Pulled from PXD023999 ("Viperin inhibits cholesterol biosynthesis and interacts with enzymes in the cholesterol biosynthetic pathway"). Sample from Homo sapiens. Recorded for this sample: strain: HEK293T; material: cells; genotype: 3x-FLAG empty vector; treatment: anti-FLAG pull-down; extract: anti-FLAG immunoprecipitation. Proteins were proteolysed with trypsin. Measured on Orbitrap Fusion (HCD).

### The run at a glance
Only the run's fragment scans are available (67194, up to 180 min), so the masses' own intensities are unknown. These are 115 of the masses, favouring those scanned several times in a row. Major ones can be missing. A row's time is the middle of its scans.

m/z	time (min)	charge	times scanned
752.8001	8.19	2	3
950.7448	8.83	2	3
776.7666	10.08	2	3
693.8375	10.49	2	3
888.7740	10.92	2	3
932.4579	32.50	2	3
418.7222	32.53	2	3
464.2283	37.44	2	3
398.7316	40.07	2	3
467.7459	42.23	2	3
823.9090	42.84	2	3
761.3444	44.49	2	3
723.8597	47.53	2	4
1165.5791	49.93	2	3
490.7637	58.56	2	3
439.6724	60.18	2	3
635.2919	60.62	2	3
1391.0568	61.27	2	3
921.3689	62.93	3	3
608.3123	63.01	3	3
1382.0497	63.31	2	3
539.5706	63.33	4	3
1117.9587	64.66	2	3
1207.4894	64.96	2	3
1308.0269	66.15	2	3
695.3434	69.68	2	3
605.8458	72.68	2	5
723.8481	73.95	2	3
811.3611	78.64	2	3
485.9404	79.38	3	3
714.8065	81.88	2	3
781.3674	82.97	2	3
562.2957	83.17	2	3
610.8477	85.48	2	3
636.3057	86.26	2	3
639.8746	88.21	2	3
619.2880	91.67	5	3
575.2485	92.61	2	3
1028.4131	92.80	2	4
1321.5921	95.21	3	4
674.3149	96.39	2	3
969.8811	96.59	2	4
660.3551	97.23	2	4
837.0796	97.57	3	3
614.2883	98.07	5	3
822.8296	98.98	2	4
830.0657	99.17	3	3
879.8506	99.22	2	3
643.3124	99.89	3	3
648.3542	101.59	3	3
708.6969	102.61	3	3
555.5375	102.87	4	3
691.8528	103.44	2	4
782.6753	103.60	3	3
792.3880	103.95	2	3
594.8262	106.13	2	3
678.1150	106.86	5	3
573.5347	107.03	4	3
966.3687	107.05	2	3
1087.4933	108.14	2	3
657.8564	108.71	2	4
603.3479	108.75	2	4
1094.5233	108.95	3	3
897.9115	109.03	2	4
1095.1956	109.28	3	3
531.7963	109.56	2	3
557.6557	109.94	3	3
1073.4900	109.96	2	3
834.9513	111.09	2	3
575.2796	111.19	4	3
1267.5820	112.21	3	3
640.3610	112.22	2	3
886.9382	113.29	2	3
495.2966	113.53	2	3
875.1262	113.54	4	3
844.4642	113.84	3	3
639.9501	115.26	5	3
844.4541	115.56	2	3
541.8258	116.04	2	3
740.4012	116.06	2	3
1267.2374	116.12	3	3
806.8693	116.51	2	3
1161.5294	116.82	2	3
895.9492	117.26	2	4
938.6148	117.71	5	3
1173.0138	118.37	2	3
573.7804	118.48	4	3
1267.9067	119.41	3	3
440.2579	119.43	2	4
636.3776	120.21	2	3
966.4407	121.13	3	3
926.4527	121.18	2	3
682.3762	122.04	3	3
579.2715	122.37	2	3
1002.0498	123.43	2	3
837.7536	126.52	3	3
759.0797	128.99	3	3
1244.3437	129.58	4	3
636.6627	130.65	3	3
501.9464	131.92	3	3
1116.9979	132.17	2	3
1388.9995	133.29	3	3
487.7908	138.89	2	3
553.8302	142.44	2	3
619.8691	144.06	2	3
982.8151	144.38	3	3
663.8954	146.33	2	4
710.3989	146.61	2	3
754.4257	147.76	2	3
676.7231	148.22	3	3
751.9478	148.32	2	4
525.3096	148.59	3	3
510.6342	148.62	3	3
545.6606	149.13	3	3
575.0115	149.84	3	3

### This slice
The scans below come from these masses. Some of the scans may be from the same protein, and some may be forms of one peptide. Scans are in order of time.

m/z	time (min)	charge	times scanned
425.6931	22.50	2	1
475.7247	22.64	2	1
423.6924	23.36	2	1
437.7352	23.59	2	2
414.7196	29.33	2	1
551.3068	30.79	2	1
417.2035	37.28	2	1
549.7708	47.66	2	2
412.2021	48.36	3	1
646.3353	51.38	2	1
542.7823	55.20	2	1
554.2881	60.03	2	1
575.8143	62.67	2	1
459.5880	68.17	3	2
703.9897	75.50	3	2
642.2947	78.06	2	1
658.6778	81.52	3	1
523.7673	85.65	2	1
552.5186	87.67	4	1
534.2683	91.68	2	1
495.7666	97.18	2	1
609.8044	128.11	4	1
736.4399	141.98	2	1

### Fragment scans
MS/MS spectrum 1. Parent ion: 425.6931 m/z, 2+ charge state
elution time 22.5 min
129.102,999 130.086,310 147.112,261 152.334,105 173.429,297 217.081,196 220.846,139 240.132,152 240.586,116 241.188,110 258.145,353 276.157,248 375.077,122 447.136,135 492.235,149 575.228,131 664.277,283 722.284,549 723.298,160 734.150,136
Potential peptides: {"KSEDDEK": "very likely"}
From: SAP domain-containing ribonucleoprotein (SARNP, P82979)
Identified fragments: y1-H2O 129.102, y1-NH3 130.086, y1 147.112, y2-H2O 258.145, y2 276.157, internal SEDD 447.136, b5 575.228, y6 722.284

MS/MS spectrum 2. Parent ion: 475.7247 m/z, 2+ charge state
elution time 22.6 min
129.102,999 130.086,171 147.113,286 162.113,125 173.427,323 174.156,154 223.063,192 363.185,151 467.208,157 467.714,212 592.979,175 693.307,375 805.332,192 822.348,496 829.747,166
Potential peptides: {"KENSESEK": "near certain"}
From: Peptidyl-prolyl cis-trans isomerase G (PPIG, Q13427)
Identified fragments: y1-H2O 129.102, y1-NH3 130.086, y1 147.113, y3 363.185, p-NH3++ 467.208, y6 693.307, y7-NH3 805.332, y7 822.348

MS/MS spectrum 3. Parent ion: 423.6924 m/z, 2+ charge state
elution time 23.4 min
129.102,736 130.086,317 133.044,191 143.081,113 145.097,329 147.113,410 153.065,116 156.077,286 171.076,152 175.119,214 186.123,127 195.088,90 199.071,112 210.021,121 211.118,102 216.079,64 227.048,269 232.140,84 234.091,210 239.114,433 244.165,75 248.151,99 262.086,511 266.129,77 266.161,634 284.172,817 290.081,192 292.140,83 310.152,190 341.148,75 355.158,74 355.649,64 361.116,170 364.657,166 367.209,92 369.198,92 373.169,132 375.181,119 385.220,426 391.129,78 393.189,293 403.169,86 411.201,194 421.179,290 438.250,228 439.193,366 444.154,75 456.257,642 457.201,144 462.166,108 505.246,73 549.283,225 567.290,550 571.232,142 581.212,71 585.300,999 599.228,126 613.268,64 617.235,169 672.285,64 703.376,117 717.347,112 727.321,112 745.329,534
Potential peptides: {"M(ox)NEAHTK": "likely", "M(ox)ENAHTK": "long shot"}
The peaks leave doubt about the order of one residue pair.
Identified fragments, taking the likeliest candidate: y1-H2O 129.102, y1-NH3 130.086, y1 147.113, a2 234.091, b2 262.086, internal AHT-H2O 292.140, internal AHT 310.152, y3-H2O 367.209, y3 385.220, b3 391.129, y4-H2O 438.250, internal EAHT 439.193, b4-H2O 444.154, y4 456.257, b4 462.166, y5-H2O 567.290, a5 571.232, b5-H2O 581.212, y5 585.300, b5 599.228

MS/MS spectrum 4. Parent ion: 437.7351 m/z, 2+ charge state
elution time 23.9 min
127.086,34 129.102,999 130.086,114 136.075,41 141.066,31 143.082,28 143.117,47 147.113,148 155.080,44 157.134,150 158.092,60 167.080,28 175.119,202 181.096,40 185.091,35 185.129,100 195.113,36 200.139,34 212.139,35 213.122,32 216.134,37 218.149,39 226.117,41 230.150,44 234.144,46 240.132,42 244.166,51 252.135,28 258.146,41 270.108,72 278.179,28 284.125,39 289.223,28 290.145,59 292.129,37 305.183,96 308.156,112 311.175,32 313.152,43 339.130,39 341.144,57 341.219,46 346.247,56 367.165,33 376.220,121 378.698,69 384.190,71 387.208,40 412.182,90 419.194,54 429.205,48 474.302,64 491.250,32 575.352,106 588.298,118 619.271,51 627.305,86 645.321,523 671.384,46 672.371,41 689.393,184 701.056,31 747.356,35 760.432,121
Potential peptides: {"TKGPDAASK": "near certain"}
From: 26S proteasome regulatory subunit 4 (PSMC1, P62191)
Identified fragments: y1-H2O 129.102, y1-NH3 130.086, y1 147.113, b2-H2O 212.139, b2-NH3 213.122, y2-H2O 216.134, b2 230.150, y2 234.144, internal GPD 270.108, internal PDA 284.125, y3 305.183, internal GPDA 341.144, y4 376.220, y8-NH3++ 378.698, y8++ 387.208, y5 491.250, y6 588.298, y7-H2O 627.305, y7 645.321

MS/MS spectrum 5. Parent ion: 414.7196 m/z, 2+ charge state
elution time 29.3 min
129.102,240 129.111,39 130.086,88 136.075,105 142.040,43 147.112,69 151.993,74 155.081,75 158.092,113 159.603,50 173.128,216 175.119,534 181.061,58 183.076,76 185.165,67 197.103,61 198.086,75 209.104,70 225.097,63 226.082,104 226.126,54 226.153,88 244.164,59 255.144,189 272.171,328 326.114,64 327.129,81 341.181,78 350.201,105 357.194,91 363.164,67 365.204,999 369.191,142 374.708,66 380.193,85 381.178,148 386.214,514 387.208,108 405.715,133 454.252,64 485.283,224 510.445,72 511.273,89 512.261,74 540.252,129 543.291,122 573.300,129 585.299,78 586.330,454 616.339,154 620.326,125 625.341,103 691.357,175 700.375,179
Potential peptides: {"QNTVNPR": "near certain"}
From: Elongator complex protein 2 (ELP2, Q6IA86)
Identified fragments: y1-NH3 158.092, y1 175.119, b2-H2O 225.097, b2-NH3 226.082, y2-NH3 255.144, y2 272.171, b3-NH3 327.129, y3-NH3 369.191, y3 386.214, p-H2O++ 405.715, y4 485.283, y5 586.330, y6 700.375

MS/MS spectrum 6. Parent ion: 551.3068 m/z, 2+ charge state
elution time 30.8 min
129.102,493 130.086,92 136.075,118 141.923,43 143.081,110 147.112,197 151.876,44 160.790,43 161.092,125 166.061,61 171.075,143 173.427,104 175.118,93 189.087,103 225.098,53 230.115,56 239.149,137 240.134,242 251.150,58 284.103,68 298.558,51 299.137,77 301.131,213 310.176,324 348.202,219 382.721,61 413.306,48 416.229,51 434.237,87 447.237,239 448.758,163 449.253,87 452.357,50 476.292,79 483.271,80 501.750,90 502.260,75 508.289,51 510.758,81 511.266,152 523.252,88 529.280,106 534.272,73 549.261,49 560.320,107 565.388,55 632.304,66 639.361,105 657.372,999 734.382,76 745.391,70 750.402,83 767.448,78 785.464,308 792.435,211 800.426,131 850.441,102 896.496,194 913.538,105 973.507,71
Potential peptides: {"STQKPLHYK": "near certain"}
From: Peptidyl-prolyl cis-trans isomerase G (PPIG, Q13427)
Identified fragments: y1-H2O 129.102, y1-NH3 130.086, Imm-Y 136.075, y1 147.112, a2 161.092, b2-H2O 171.075, b2 189.087, internal TQ 230.115, internal LH 251.150, b3-H2O 299.137, internal HY 301.131, y2 310.176, internal PLH 348.202, y3 447.237, y7-NH3++ 448.758, internal PLHY 511.266, y4 560.320, y5 657.372, y6 785.464, b7 792.435, y7-NH3 896.496

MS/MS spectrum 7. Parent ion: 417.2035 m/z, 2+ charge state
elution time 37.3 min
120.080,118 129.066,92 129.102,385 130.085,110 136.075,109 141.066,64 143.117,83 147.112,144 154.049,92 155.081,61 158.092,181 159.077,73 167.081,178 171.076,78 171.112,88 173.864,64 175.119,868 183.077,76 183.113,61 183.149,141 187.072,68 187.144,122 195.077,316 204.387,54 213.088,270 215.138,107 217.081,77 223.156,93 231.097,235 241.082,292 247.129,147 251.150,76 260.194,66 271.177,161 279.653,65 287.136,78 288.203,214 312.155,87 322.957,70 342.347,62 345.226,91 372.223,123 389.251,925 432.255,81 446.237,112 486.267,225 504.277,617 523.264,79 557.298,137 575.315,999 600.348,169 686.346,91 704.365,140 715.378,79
Potential peptides: {"EEADTLR": "near certain"}
From: Mitotic spindle assembly checkpoint protein MAD1 (MAD1L1, Q9Y6D9)
Identified fragments: y1-NH3 158.092, internal AD-CO 159.077, y1 175.119, internal AD 187.072, internal TL-CO 187.144, internal TL 215.138, internal DT 217.081, a2 231.097, b2-H2O 241.082, y2-NH3 271.177, y2 288.203, y3-NH3 372.223, y3 389.251, y4-H2O 486.267, y4 504.277, y5 575.315, y6-H2O 686.346

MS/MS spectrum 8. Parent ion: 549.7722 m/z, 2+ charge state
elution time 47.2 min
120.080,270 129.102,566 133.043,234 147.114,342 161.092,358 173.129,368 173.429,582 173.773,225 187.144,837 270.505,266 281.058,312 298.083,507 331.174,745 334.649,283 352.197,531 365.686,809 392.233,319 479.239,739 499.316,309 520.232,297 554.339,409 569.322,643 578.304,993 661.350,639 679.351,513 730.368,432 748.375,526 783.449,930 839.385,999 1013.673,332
Potential peptides: {"AHAAQVTC(cam)VAA": "near certain"}
From: Methylosome protein WDR77 (WDR77, Q9BQA1)
Identified fragments: Imm-C(cam) 133.043, y2 161.092, b7-H2O++ 331.174, b5 479.239, b6 578.304, b7-H2O 661.350, b7 679.351, y7-H2O 730.368, y7 748.375, b8 839.385

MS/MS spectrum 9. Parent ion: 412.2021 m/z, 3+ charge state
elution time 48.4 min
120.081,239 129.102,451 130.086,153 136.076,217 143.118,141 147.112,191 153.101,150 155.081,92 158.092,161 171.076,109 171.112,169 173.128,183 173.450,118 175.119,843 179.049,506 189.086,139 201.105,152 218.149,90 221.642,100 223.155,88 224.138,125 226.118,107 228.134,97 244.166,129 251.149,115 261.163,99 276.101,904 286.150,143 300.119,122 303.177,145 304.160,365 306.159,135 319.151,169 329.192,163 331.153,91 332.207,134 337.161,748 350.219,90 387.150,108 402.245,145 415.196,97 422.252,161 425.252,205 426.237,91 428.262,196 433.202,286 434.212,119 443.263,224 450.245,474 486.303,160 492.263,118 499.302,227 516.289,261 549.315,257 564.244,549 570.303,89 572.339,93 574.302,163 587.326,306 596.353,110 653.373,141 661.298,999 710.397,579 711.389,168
Potential peptides: {"KLNSMPMEER": "near certain"}
From: Protein SDA1 homolog (SDAD1, Q9NVU7)
Identified fragments: y1-NH3 158.092, y1 175.119, y2-H2O 286.150, y2 304.160, y5++ 331.153, y3-H2O 415.196, b4-H2O 425.252, b4-NH3 426.237, y3 433.202, b4 443.263, y4 564.244, b5 574.302, y5 661.298

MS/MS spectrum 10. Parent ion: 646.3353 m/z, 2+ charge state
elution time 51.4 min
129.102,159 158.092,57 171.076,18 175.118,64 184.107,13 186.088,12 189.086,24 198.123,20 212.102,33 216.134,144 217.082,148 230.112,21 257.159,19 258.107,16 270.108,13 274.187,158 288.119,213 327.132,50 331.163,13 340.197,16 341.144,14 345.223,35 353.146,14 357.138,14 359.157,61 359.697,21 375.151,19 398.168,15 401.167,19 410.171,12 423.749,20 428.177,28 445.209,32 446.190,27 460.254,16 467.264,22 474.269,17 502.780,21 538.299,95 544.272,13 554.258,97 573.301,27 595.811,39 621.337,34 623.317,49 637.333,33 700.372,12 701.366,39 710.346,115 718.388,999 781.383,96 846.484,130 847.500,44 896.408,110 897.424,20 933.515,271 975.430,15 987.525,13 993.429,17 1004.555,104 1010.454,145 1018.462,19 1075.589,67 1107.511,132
Potential peptides: {"TDAASKPFAEVR": "near certain"}
From: Peptidyl-prolyl cis-trans isomerase G (PPIG, Q13427)
Identified fragments: y1-NH3 158.092, y1 175.118, a2 189.086, internal SK-H2O 198.123, internal AAS-H2O 212.102, internal SK 216.134, b2 217.082, internal AAS 230.112, y2-NH3 257.159, internal DAA 258.107, b3-H2O 270.108, y2 274.187, b3 288.119, a4 331.163, b4-H2O 341.144, b4 359.157, y6++ 359.697, y7++ 423.749, b5-H2O 428.177, internal PFAE 445.209, b5 446.190, internal SKPF 460.254, y8++ 467.264, y4 474.269, y9++ 502.780, y10++ 538.299, y11++ 595.811, y5 621.337, p-H2O++ 637.333, y6-H2O 700.372, y6-NH3 701.366, y6 718.388, y7 846.484, y8 933.515, y9-NH3 987.525, y9 1004.555, y10 1075.589

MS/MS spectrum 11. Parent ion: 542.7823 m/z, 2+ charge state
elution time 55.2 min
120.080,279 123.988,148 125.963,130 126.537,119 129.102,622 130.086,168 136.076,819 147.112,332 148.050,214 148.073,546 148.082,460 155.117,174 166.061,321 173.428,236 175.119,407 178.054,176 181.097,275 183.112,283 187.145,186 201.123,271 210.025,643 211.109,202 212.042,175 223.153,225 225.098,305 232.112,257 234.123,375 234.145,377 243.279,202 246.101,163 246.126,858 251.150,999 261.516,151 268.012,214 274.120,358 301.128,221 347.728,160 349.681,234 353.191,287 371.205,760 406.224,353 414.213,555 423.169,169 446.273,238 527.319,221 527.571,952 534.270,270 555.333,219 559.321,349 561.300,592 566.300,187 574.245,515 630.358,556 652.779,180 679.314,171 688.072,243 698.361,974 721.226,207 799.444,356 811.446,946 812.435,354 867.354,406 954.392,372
Potential peptides: {"C(cam)LLHDSIAR": "near certain"}
From: General transcription factor 3C polypeptide 4 (GTF3C4, Q9UKN8)
Identified fragments: y1 175.119, a2 246.126, b2 274.120, y6++ 349.681, y7++ 406.224, y4 446.273, p-NH3++ 534.270, y5 561.300, y6 698.361, y7 811.446

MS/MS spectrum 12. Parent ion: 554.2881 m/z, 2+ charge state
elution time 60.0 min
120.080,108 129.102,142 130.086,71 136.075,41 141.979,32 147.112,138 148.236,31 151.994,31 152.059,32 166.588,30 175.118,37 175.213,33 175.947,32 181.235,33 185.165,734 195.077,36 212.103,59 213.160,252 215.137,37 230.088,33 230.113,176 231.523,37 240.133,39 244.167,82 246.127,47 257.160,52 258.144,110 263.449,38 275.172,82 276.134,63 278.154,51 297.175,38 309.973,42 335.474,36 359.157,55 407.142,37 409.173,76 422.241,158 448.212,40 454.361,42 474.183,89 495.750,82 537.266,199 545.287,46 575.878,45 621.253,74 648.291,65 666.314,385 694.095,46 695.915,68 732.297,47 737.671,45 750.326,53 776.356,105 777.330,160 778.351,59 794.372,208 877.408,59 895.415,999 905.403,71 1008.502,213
Potential peptides: {"VLTQEDFQK": "near certain"}
From: Protein SDA1 homolog (SDAD1, Q9NVU7)
Identified fragments: Imm-F 120.080, y1-H2O 129.102, y1-NH3 130.086, y1 147.112, a2 185.165, internal TQ-H2O 212.103, b2 213.160, internal TQ 230.113, y2-H2O 257.160, y2-NH3 258.144, y2 275.172, internal FQ 276.134, internal TQE 359.157, y3 422.241, y7++ 448.212, internal TQED 474.183, y8-H2O++ 495.750, y4 537.266, p-H2O++ 545.287, y5 666.314, y6-H2O 776.356, y6 794.372, y7-H2O 877.408, y7 895.415, y8 1008.502

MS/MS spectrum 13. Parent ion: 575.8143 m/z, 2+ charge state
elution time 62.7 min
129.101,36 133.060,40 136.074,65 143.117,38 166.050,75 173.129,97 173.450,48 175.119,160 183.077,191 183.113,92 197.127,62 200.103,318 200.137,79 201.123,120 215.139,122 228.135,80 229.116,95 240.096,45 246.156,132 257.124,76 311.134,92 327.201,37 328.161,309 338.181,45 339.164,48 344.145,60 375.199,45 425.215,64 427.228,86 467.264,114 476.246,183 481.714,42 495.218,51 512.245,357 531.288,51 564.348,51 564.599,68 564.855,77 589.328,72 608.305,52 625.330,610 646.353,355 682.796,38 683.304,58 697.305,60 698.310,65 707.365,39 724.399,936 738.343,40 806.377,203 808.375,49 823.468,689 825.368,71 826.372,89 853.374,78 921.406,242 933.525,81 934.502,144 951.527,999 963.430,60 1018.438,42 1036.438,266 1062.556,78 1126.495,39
Potential peptides: {"AQQVVLSSYR": "near certain"}
From: Methylosome protein WDR77 (WDR77, Q9BQA1)
Identified fragments: Imm-Y 136.074, internal LS-CO 173.129, y1 175.119, b2-NH3 183.077, internal LS-H2O 183.113, b2 200.103, internal QV-CO 200.137, internal LS 201.123, internal QV 228.135, internal QQ 257.124, b3-NH3 311.134, internal QVV 327.201, b3 328.161, y2 338.181, y3 425.215, b4 427.228, y8-H2O++ 467.264, y4-NH3 495.218, y4 512.245, y9-H2O++ 531.288, y5-NH3 608.305, y5 625.330, y6 724.399, y7 823.468, y8-NH3 934.502, y8 951.527, y9-NH3 1062.556

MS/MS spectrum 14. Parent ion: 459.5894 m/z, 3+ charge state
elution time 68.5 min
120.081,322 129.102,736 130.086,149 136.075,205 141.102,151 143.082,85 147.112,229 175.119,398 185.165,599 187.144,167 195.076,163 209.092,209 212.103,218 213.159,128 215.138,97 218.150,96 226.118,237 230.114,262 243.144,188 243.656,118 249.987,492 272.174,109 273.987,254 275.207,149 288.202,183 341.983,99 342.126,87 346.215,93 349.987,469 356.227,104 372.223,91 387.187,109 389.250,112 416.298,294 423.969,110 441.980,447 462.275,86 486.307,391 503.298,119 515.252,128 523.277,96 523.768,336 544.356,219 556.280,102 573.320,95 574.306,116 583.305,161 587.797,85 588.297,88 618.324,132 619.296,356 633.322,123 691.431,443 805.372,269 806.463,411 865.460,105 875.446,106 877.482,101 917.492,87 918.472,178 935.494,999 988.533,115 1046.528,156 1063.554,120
Relative to scan 12, the neutral mass is about 269.18 Da heavier. Shared peaks include that scan's b2. Moved by the same mass: that scan's y1 to 416.298 (y3 here), y2 to 544.356 (y4 here), y3 to 691.431 (y5 here), y5 to 935.494 (y7 here), y6 to 1063.554 (y8 here).
Potential peptides: {"VLTQEDFQKIR": "near certain"}
From: Protein SDA1 homolog (SDAD1, Q9NVU7)
Identified fragments: Imm-F 120.081, y1 175.119, a2 185.165, b2 213.159, y2 288.202, y5++ 346.215, y3 416.298, y8-H2O++ 523.277, y8-NH3++ 523.768, y4 544.356, y5 691.431, y7-H2O 917.492, y7-NH3 918.472, y7 935.494, y8-NH3 1046.528, y8 1063.554

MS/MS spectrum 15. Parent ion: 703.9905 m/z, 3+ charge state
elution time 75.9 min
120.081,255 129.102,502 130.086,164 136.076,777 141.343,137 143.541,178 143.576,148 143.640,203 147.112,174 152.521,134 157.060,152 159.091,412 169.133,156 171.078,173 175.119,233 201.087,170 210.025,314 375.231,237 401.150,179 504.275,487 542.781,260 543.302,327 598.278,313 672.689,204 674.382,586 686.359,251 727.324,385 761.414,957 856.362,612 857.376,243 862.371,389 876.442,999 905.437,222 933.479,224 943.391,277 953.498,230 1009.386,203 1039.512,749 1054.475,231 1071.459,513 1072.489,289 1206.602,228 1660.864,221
Potential peptides: {"KGPDEAEESQYDSGIESLR": "near certain"}
From: NF-kappa-B inhibitor epsilon (NFKBIE, O00221)
Identified fragments: Imm-Y 136.076, y1 175.119, internal EA 201.087, y3 375.231, y4 504.275, b6 598.278, y6 674.382, b7 727.324, y7 761.414, b8 856.362, y8 876.442, b9 943.391, y9 1039.512, b10 1071.459

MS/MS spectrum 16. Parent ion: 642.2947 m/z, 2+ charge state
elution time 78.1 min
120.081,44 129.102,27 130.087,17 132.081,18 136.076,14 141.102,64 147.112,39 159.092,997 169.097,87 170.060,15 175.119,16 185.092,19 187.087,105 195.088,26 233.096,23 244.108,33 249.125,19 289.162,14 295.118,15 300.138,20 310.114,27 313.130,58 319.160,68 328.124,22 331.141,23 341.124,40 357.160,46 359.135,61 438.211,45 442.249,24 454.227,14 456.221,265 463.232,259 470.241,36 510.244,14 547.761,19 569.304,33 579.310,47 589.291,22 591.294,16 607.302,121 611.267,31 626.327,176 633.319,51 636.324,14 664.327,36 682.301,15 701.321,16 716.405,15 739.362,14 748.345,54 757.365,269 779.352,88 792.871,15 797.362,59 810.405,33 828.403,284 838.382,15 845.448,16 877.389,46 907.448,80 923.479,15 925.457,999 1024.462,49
Potential peptides: {"DGWPAMGIHGDK": "near certain"}
From: Probable ATP-dependent RNA helicase DDX5 (DDX5, P17844)
Identified fragments: y1-H2O 129.102, y1-NH3 130.087, internal PA-CO 141.102, y1 147.112, Imm-W 159.092, internal PA 169.097, internal HG 195.088, internal GW 244.108, internal PAM 300.138, internal HGD 310.114, y3 319.160, a3 331.141, b3-H2O 341.124, internal PAMG 357.160, b3 359.135, y4-H2O 438.211, y9-H2O++ 454.227, y4 456.221, y9++ 463.232, internal PAMGI 470.241, y10-NH3++ 547.761, y5 569.304, internal PAMGIH 607.302, y6 626.327, y7-H2O 739.362, y7 757.365, y8 828.403, y9-H2O 907.448, y9 925.457
Apparently also in the isolation window: EMFEDTVEER (2+), giving y1 175.119, y5 633.319, y6 748.345, y7 877.389, y8 1024.462

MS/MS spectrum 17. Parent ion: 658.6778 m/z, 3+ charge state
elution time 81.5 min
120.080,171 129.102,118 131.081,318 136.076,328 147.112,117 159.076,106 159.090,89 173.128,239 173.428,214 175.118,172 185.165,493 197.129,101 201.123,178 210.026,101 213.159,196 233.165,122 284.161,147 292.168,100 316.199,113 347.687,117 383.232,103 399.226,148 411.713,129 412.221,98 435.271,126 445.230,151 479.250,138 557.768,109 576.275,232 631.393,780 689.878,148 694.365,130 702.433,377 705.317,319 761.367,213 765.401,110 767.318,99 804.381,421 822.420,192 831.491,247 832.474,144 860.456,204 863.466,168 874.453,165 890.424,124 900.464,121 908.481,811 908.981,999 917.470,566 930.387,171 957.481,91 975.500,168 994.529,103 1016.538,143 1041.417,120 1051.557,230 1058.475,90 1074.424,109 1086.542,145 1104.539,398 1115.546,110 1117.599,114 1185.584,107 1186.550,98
Potential peptides: {"SAPSRPQQAGYEAPVLFR": "very likely"}
From: Biogenesis of lysosome-related organelles complex 1 subunit 4 (BLOC1S4, Q9NUP1)
Identified fragments: Imm-F 120.080, a2 131.081, Imm-Y 136.076, b2 159.076, y1 175.118, y5++ 316.199, y3 435.271, y5 631.393, internal PSRPQQ 694.365, y6 702.433, b15-H2O++ 761.367, b17++ 900.464, y16++ 908.481, y16++ isotope 908.981, y8 994.529, y9 1051.557
Apparently also in the isolation window: SITVLVEGENTR (2+), giving b2 201.123, y5 576.275, y6 705.317, y7 804.381, y8 917.470, y9 1016.538

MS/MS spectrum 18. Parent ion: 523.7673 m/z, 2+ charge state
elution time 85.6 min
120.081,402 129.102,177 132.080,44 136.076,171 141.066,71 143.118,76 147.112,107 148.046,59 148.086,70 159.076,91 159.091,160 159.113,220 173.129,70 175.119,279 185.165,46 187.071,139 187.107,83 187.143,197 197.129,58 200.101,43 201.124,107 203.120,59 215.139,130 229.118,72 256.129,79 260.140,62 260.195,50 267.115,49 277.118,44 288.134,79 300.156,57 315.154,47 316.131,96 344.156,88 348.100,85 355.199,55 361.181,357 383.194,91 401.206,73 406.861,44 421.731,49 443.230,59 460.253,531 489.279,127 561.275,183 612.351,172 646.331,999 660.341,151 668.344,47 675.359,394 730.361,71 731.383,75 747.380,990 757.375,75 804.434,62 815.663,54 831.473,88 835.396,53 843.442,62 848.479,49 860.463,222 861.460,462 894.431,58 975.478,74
Potential peptides: {"ADLTWVGER": "near certain"}
From: Methylosome protein WDR77 (WDR77, Q9BQA1)
Identified fragments: a2 159.076, Imm-W 159.091, y1 175.119, b2 187.071, internal LT-CO 187.143, internal LT-H2O 197.129, internal DL-CO 201.124, internal LT 215.139, internal DL 229.118, internal TW-CO 260.140, internal TW 288.134, b3 300.156, y5-NH3++ 315.154, y3-NH3 344.156, y3 361.181, b4-H2O 383.194, b4 401.206, y7-H2O++ 421.731, y4-NH3 443.230, y4 460.253, y5 646.331, b6-H2O 668.344, y6 747.380, y7-NH3 843.442, y7 860.463

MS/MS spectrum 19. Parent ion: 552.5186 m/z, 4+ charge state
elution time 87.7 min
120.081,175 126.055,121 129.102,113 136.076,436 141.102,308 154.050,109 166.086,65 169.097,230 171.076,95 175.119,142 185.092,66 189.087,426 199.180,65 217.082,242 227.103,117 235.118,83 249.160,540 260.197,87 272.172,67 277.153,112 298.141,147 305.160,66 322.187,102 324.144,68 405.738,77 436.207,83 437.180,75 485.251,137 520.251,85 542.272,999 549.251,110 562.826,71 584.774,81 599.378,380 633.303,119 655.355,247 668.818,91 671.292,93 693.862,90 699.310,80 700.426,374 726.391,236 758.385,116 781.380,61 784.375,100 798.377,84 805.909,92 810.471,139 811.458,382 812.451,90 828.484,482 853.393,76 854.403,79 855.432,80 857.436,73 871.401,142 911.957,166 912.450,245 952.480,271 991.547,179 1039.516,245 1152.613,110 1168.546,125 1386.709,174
Potential peptides: {"SEPAPDSHPHLSPEALGYFR": "near certain"}
From: Nucleolar protein 9 (NOP9, Q86U38)
Identified fragments: Imm-F 120.081, Imm-Y 136.076, internal PA-CO 141.102, internal PA 169.097, y1 175.119, internal SP 185.092, a2 189.087, b2 217.082, internal EP 227.103, internal HP 235.118, internal EPA 298.141, y2-NH3 305.160, y2 322.187, internal PDSH 437.180, y3 485.251, y4 542.272, b11++ 584.774, y5 655.355, internal PDSHPH 671.292, y12++ 693.862, y6 726.391, y14++ 805.909, y15-H2O++ 854.403, y7 855.432, y16++ 911.957, y8 952.480, y9 1039.516, y10 1152.613, b11 1168.546, y12 1386.709
Apparently also in the isolation window: LYQTPLELK (2+), giving y2 260.197, b2 277.153, y5 599.378, y6 700.426, y7 828.484, y8 991.547

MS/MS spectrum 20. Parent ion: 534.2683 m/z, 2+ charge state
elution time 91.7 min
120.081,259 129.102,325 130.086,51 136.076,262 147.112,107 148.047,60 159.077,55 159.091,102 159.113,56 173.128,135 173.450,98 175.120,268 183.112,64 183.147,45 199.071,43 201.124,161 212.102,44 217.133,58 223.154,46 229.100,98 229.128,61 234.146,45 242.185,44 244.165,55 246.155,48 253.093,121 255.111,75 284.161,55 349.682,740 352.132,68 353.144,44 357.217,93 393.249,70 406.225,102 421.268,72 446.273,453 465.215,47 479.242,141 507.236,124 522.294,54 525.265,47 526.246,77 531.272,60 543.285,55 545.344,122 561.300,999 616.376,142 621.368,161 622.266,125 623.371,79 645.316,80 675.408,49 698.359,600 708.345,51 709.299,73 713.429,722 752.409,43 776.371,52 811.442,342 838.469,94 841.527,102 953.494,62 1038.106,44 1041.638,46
Compared with scan 11, the neutral mass is about 17.03 Da lighter. Recurring here: scan 11's y1, y4, y5, y6, y6++, y7 and y7++.
Potential peptides: {"C(pyrocam)LLHDSIAR": "likely"}
From: General transcription factor 3C polypeptide 4 (GTF3C4, Q9UKN8), if the peptide is right
Identified fragments: internal SI-CO 173.128, y1 175.120, internal SI-H2O 183.112, internal SI 201.124, a2 229.100, y2-NH3 229.128, y2 246.155, internal HD 253.093, y6++ 349.682, y7++ 406.225, y4 446.273, a4 479.242, b4 507.236, p-H2O++ 525.265, y5-H2O 543.285, y5 561.300, b5 622.266, y6 698.359, b6 709.299, y7 811.442

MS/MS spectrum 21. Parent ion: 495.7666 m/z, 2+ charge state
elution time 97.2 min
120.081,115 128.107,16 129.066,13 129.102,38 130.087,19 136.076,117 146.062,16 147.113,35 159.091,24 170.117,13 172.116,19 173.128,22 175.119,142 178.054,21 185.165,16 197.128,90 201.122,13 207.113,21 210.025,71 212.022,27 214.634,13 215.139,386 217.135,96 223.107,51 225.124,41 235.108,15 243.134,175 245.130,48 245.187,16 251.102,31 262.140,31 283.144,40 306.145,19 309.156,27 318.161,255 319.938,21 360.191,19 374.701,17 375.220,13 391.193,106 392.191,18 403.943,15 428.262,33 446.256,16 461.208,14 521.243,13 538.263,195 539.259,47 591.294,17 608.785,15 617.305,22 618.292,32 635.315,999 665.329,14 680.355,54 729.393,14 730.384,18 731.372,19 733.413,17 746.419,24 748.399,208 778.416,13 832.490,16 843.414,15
Potential peptides: {"EILPFTDR": "near certain"}
From: General transcription factor 3C polypeptide 4 (GTF3C4, Q9UKN8)
Identified fragments: Imm-F 120.081, y1 175.119, a2 215.139, internal PF-CO 217.135, b2-H2O 225.124, b2 243.134, internal PF 245.130, y5-H2O++ 309.156, y5++ 318.161, y6++ 374.701, y3 391.193, y4 538.263, y5-H2O 617.305, y5-NH3 618.292, y5 635.315, y6-H2O 730.384, y6-NH3 731.372, y6 748.399

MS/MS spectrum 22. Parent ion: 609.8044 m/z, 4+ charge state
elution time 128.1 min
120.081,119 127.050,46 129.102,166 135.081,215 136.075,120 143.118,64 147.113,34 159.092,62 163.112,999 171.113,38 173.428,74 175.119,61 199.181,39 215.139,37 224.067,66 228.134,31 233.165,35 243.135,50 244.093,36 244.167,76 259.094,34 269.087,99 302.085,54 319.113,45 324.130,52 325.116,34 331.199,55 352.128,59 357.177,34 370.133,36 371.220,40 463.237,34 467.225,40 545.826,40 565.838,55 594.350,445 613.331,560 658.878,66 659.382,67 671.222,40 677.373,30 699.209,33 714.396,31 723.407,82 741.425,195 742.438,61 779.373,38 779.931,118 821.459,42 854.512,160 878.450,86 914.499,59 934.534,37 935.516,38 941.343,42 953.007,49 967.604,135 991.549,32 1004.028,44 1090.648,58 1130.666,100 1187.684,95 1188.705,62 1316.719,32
Potential peptides: {"N(deam)VLREKIYSTAFDYFSC(cam)PPK": "toss-up"}
From: Phosphatidylinositol 4-kinase alpha (PI4KA, P42356) (or a close relative), if the peptide is right
Identified fragments: Imm-F 120.081, y1-H2O 129.102, Imm-Y 136.075, y1 147.113, y3++ 171.113, y2 244.167, b6++ 371.220, b5 613.331, b6-H2O 723.407, b6 741.425, b7 854.512

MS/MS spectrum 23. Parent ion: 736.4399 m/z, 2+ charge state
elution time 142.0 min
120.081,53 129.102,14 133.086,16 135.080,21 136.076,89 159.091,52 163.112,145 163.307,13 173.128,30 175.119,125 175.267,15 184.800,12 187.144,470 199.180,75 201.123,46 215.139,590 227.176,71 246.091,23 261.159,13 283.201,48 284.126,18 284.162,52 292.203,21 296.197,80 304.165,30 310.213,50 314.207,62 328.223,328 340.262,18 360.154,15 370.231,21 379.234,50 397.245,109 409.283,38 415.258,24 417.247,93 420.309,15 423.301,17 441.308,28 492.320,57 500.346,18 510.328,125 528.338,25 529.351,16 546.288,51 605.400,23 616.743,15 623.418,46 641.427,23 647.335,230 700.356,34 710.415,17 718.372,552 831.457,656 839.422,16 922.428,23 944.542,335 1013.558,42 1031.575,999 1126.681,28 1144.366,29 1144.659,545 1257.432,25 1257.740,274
Potential peptides: {"TLLLSLLATEIER": "near certain"}
From: Phosphatidylinositol 4-kinase alpha (PI4KA, P42356)
Identified fragments: internal LS-CO 173.128, y1 175.119, a2 187.144, internal LL-CO 199.180, internal LS 201.123, b2 215.139, internal LL 227.176, internal LLS-H2O 296.197, y2 304.165, b3-H2O 310.213, internal LLS 314.207, b3 328.223, internal LLL 340.262, y3 417.247, b4-H2O 423.301, b4 441.308, a5 500.346, b5-H2O 510.328, b5 528.338, y4 546.288, b6-H2O 623.418, b6 641.427, y5 647.335, y6-H2O 700.356, y6 718.372, y7 831.457, y8 944.542, y9-H2O 1013.558, y9 1031.575, y10 1144.659, y11 1257.740

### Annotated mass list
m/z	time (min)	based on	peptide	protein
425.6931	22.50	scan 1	KSEDDEK	SARNP
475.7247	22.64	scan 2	KENSESEK	PPIG
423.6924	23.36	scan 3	M(ox)NEAHTK (uncertain)	-
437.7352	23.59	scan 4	TKGPDAASK	PSMC1
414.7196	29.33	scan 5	QNTVNPR	ELP2
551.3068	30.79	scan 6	STQKPLHYK	PPIG
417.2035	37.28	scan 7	EEADTLR	MAD1L1
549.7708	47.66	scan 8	AHAAQVTC(cam)VAA	WDR77
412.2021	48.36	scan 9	KLNSMPMEER	SDAD1
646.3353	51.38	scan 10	TDAASKPFAEVR	PPIG
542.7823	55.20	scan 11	C(cam)LLHDSIAR	GTF3C4
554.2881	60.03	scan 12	VLTQEDFQK	SDAD1
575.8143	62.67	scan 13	AQQVVLSSYR	WDR77
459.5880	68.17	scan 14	VLTQEDFQKIR	SDAD1
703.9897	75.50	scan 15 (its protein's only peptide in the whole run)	KGPDEAEESQYDSGIESLR	NFKBIE (rests on one peptide)
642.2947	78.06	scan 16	DGWPAMGIHGDK	DDX5
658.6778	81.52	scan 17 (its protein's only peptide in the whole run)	SAPSRPQQAGYEAPVLFR	BLOC1S4 (rests on one peptide)
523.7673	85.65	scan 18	ADLTWVGER	WDR77
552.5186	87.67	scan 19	SEPAPDSHPHLSPEALGYFR	NOP9
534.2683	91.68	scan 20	C(pyrocam)LLHDSIAR (uncertain)	GTF3C4, if the peptide is right
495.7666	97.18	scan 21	EILPFTDR	GTF3C4
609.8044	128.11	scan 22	N(deam)VLREKIYSTAFDYFSC(cam)PPK (uncertain)	PI4KA (or a close relative), if the peptide is right
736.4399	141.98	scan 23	TLLLSLLATEIER	PI4KA

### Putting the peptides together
- Scans 2, 6 and 10: 3 peptides of Peptidyl-prolyl cis-trans isomerase G (PPIG, Q13427). These scans cover residues 53-61, 159-170 and 655-662 of its 754 residues.
- Scans 8, 13 and 18: 3 peptides of Methylosome protein WDR77 (WDR77, Q9BQA1). These scans cover residues 84-92 and 155-175 of its 342 residues.
- Scans 9, 12 and 14: 3 peptides of Protein SDA1 homolog (SDAD1, Q9NVU7). These scans cover residues 529-538 and 550-560 of its 687 residues.
- Scans 11 and 21: 2 peptides of General transcription factor 3C polypeptide 4 (GTF3C4, Q9UKN8). These scans cover residues 752-759 and 788-796 of its 822 residues. Scan 20 may belong here too.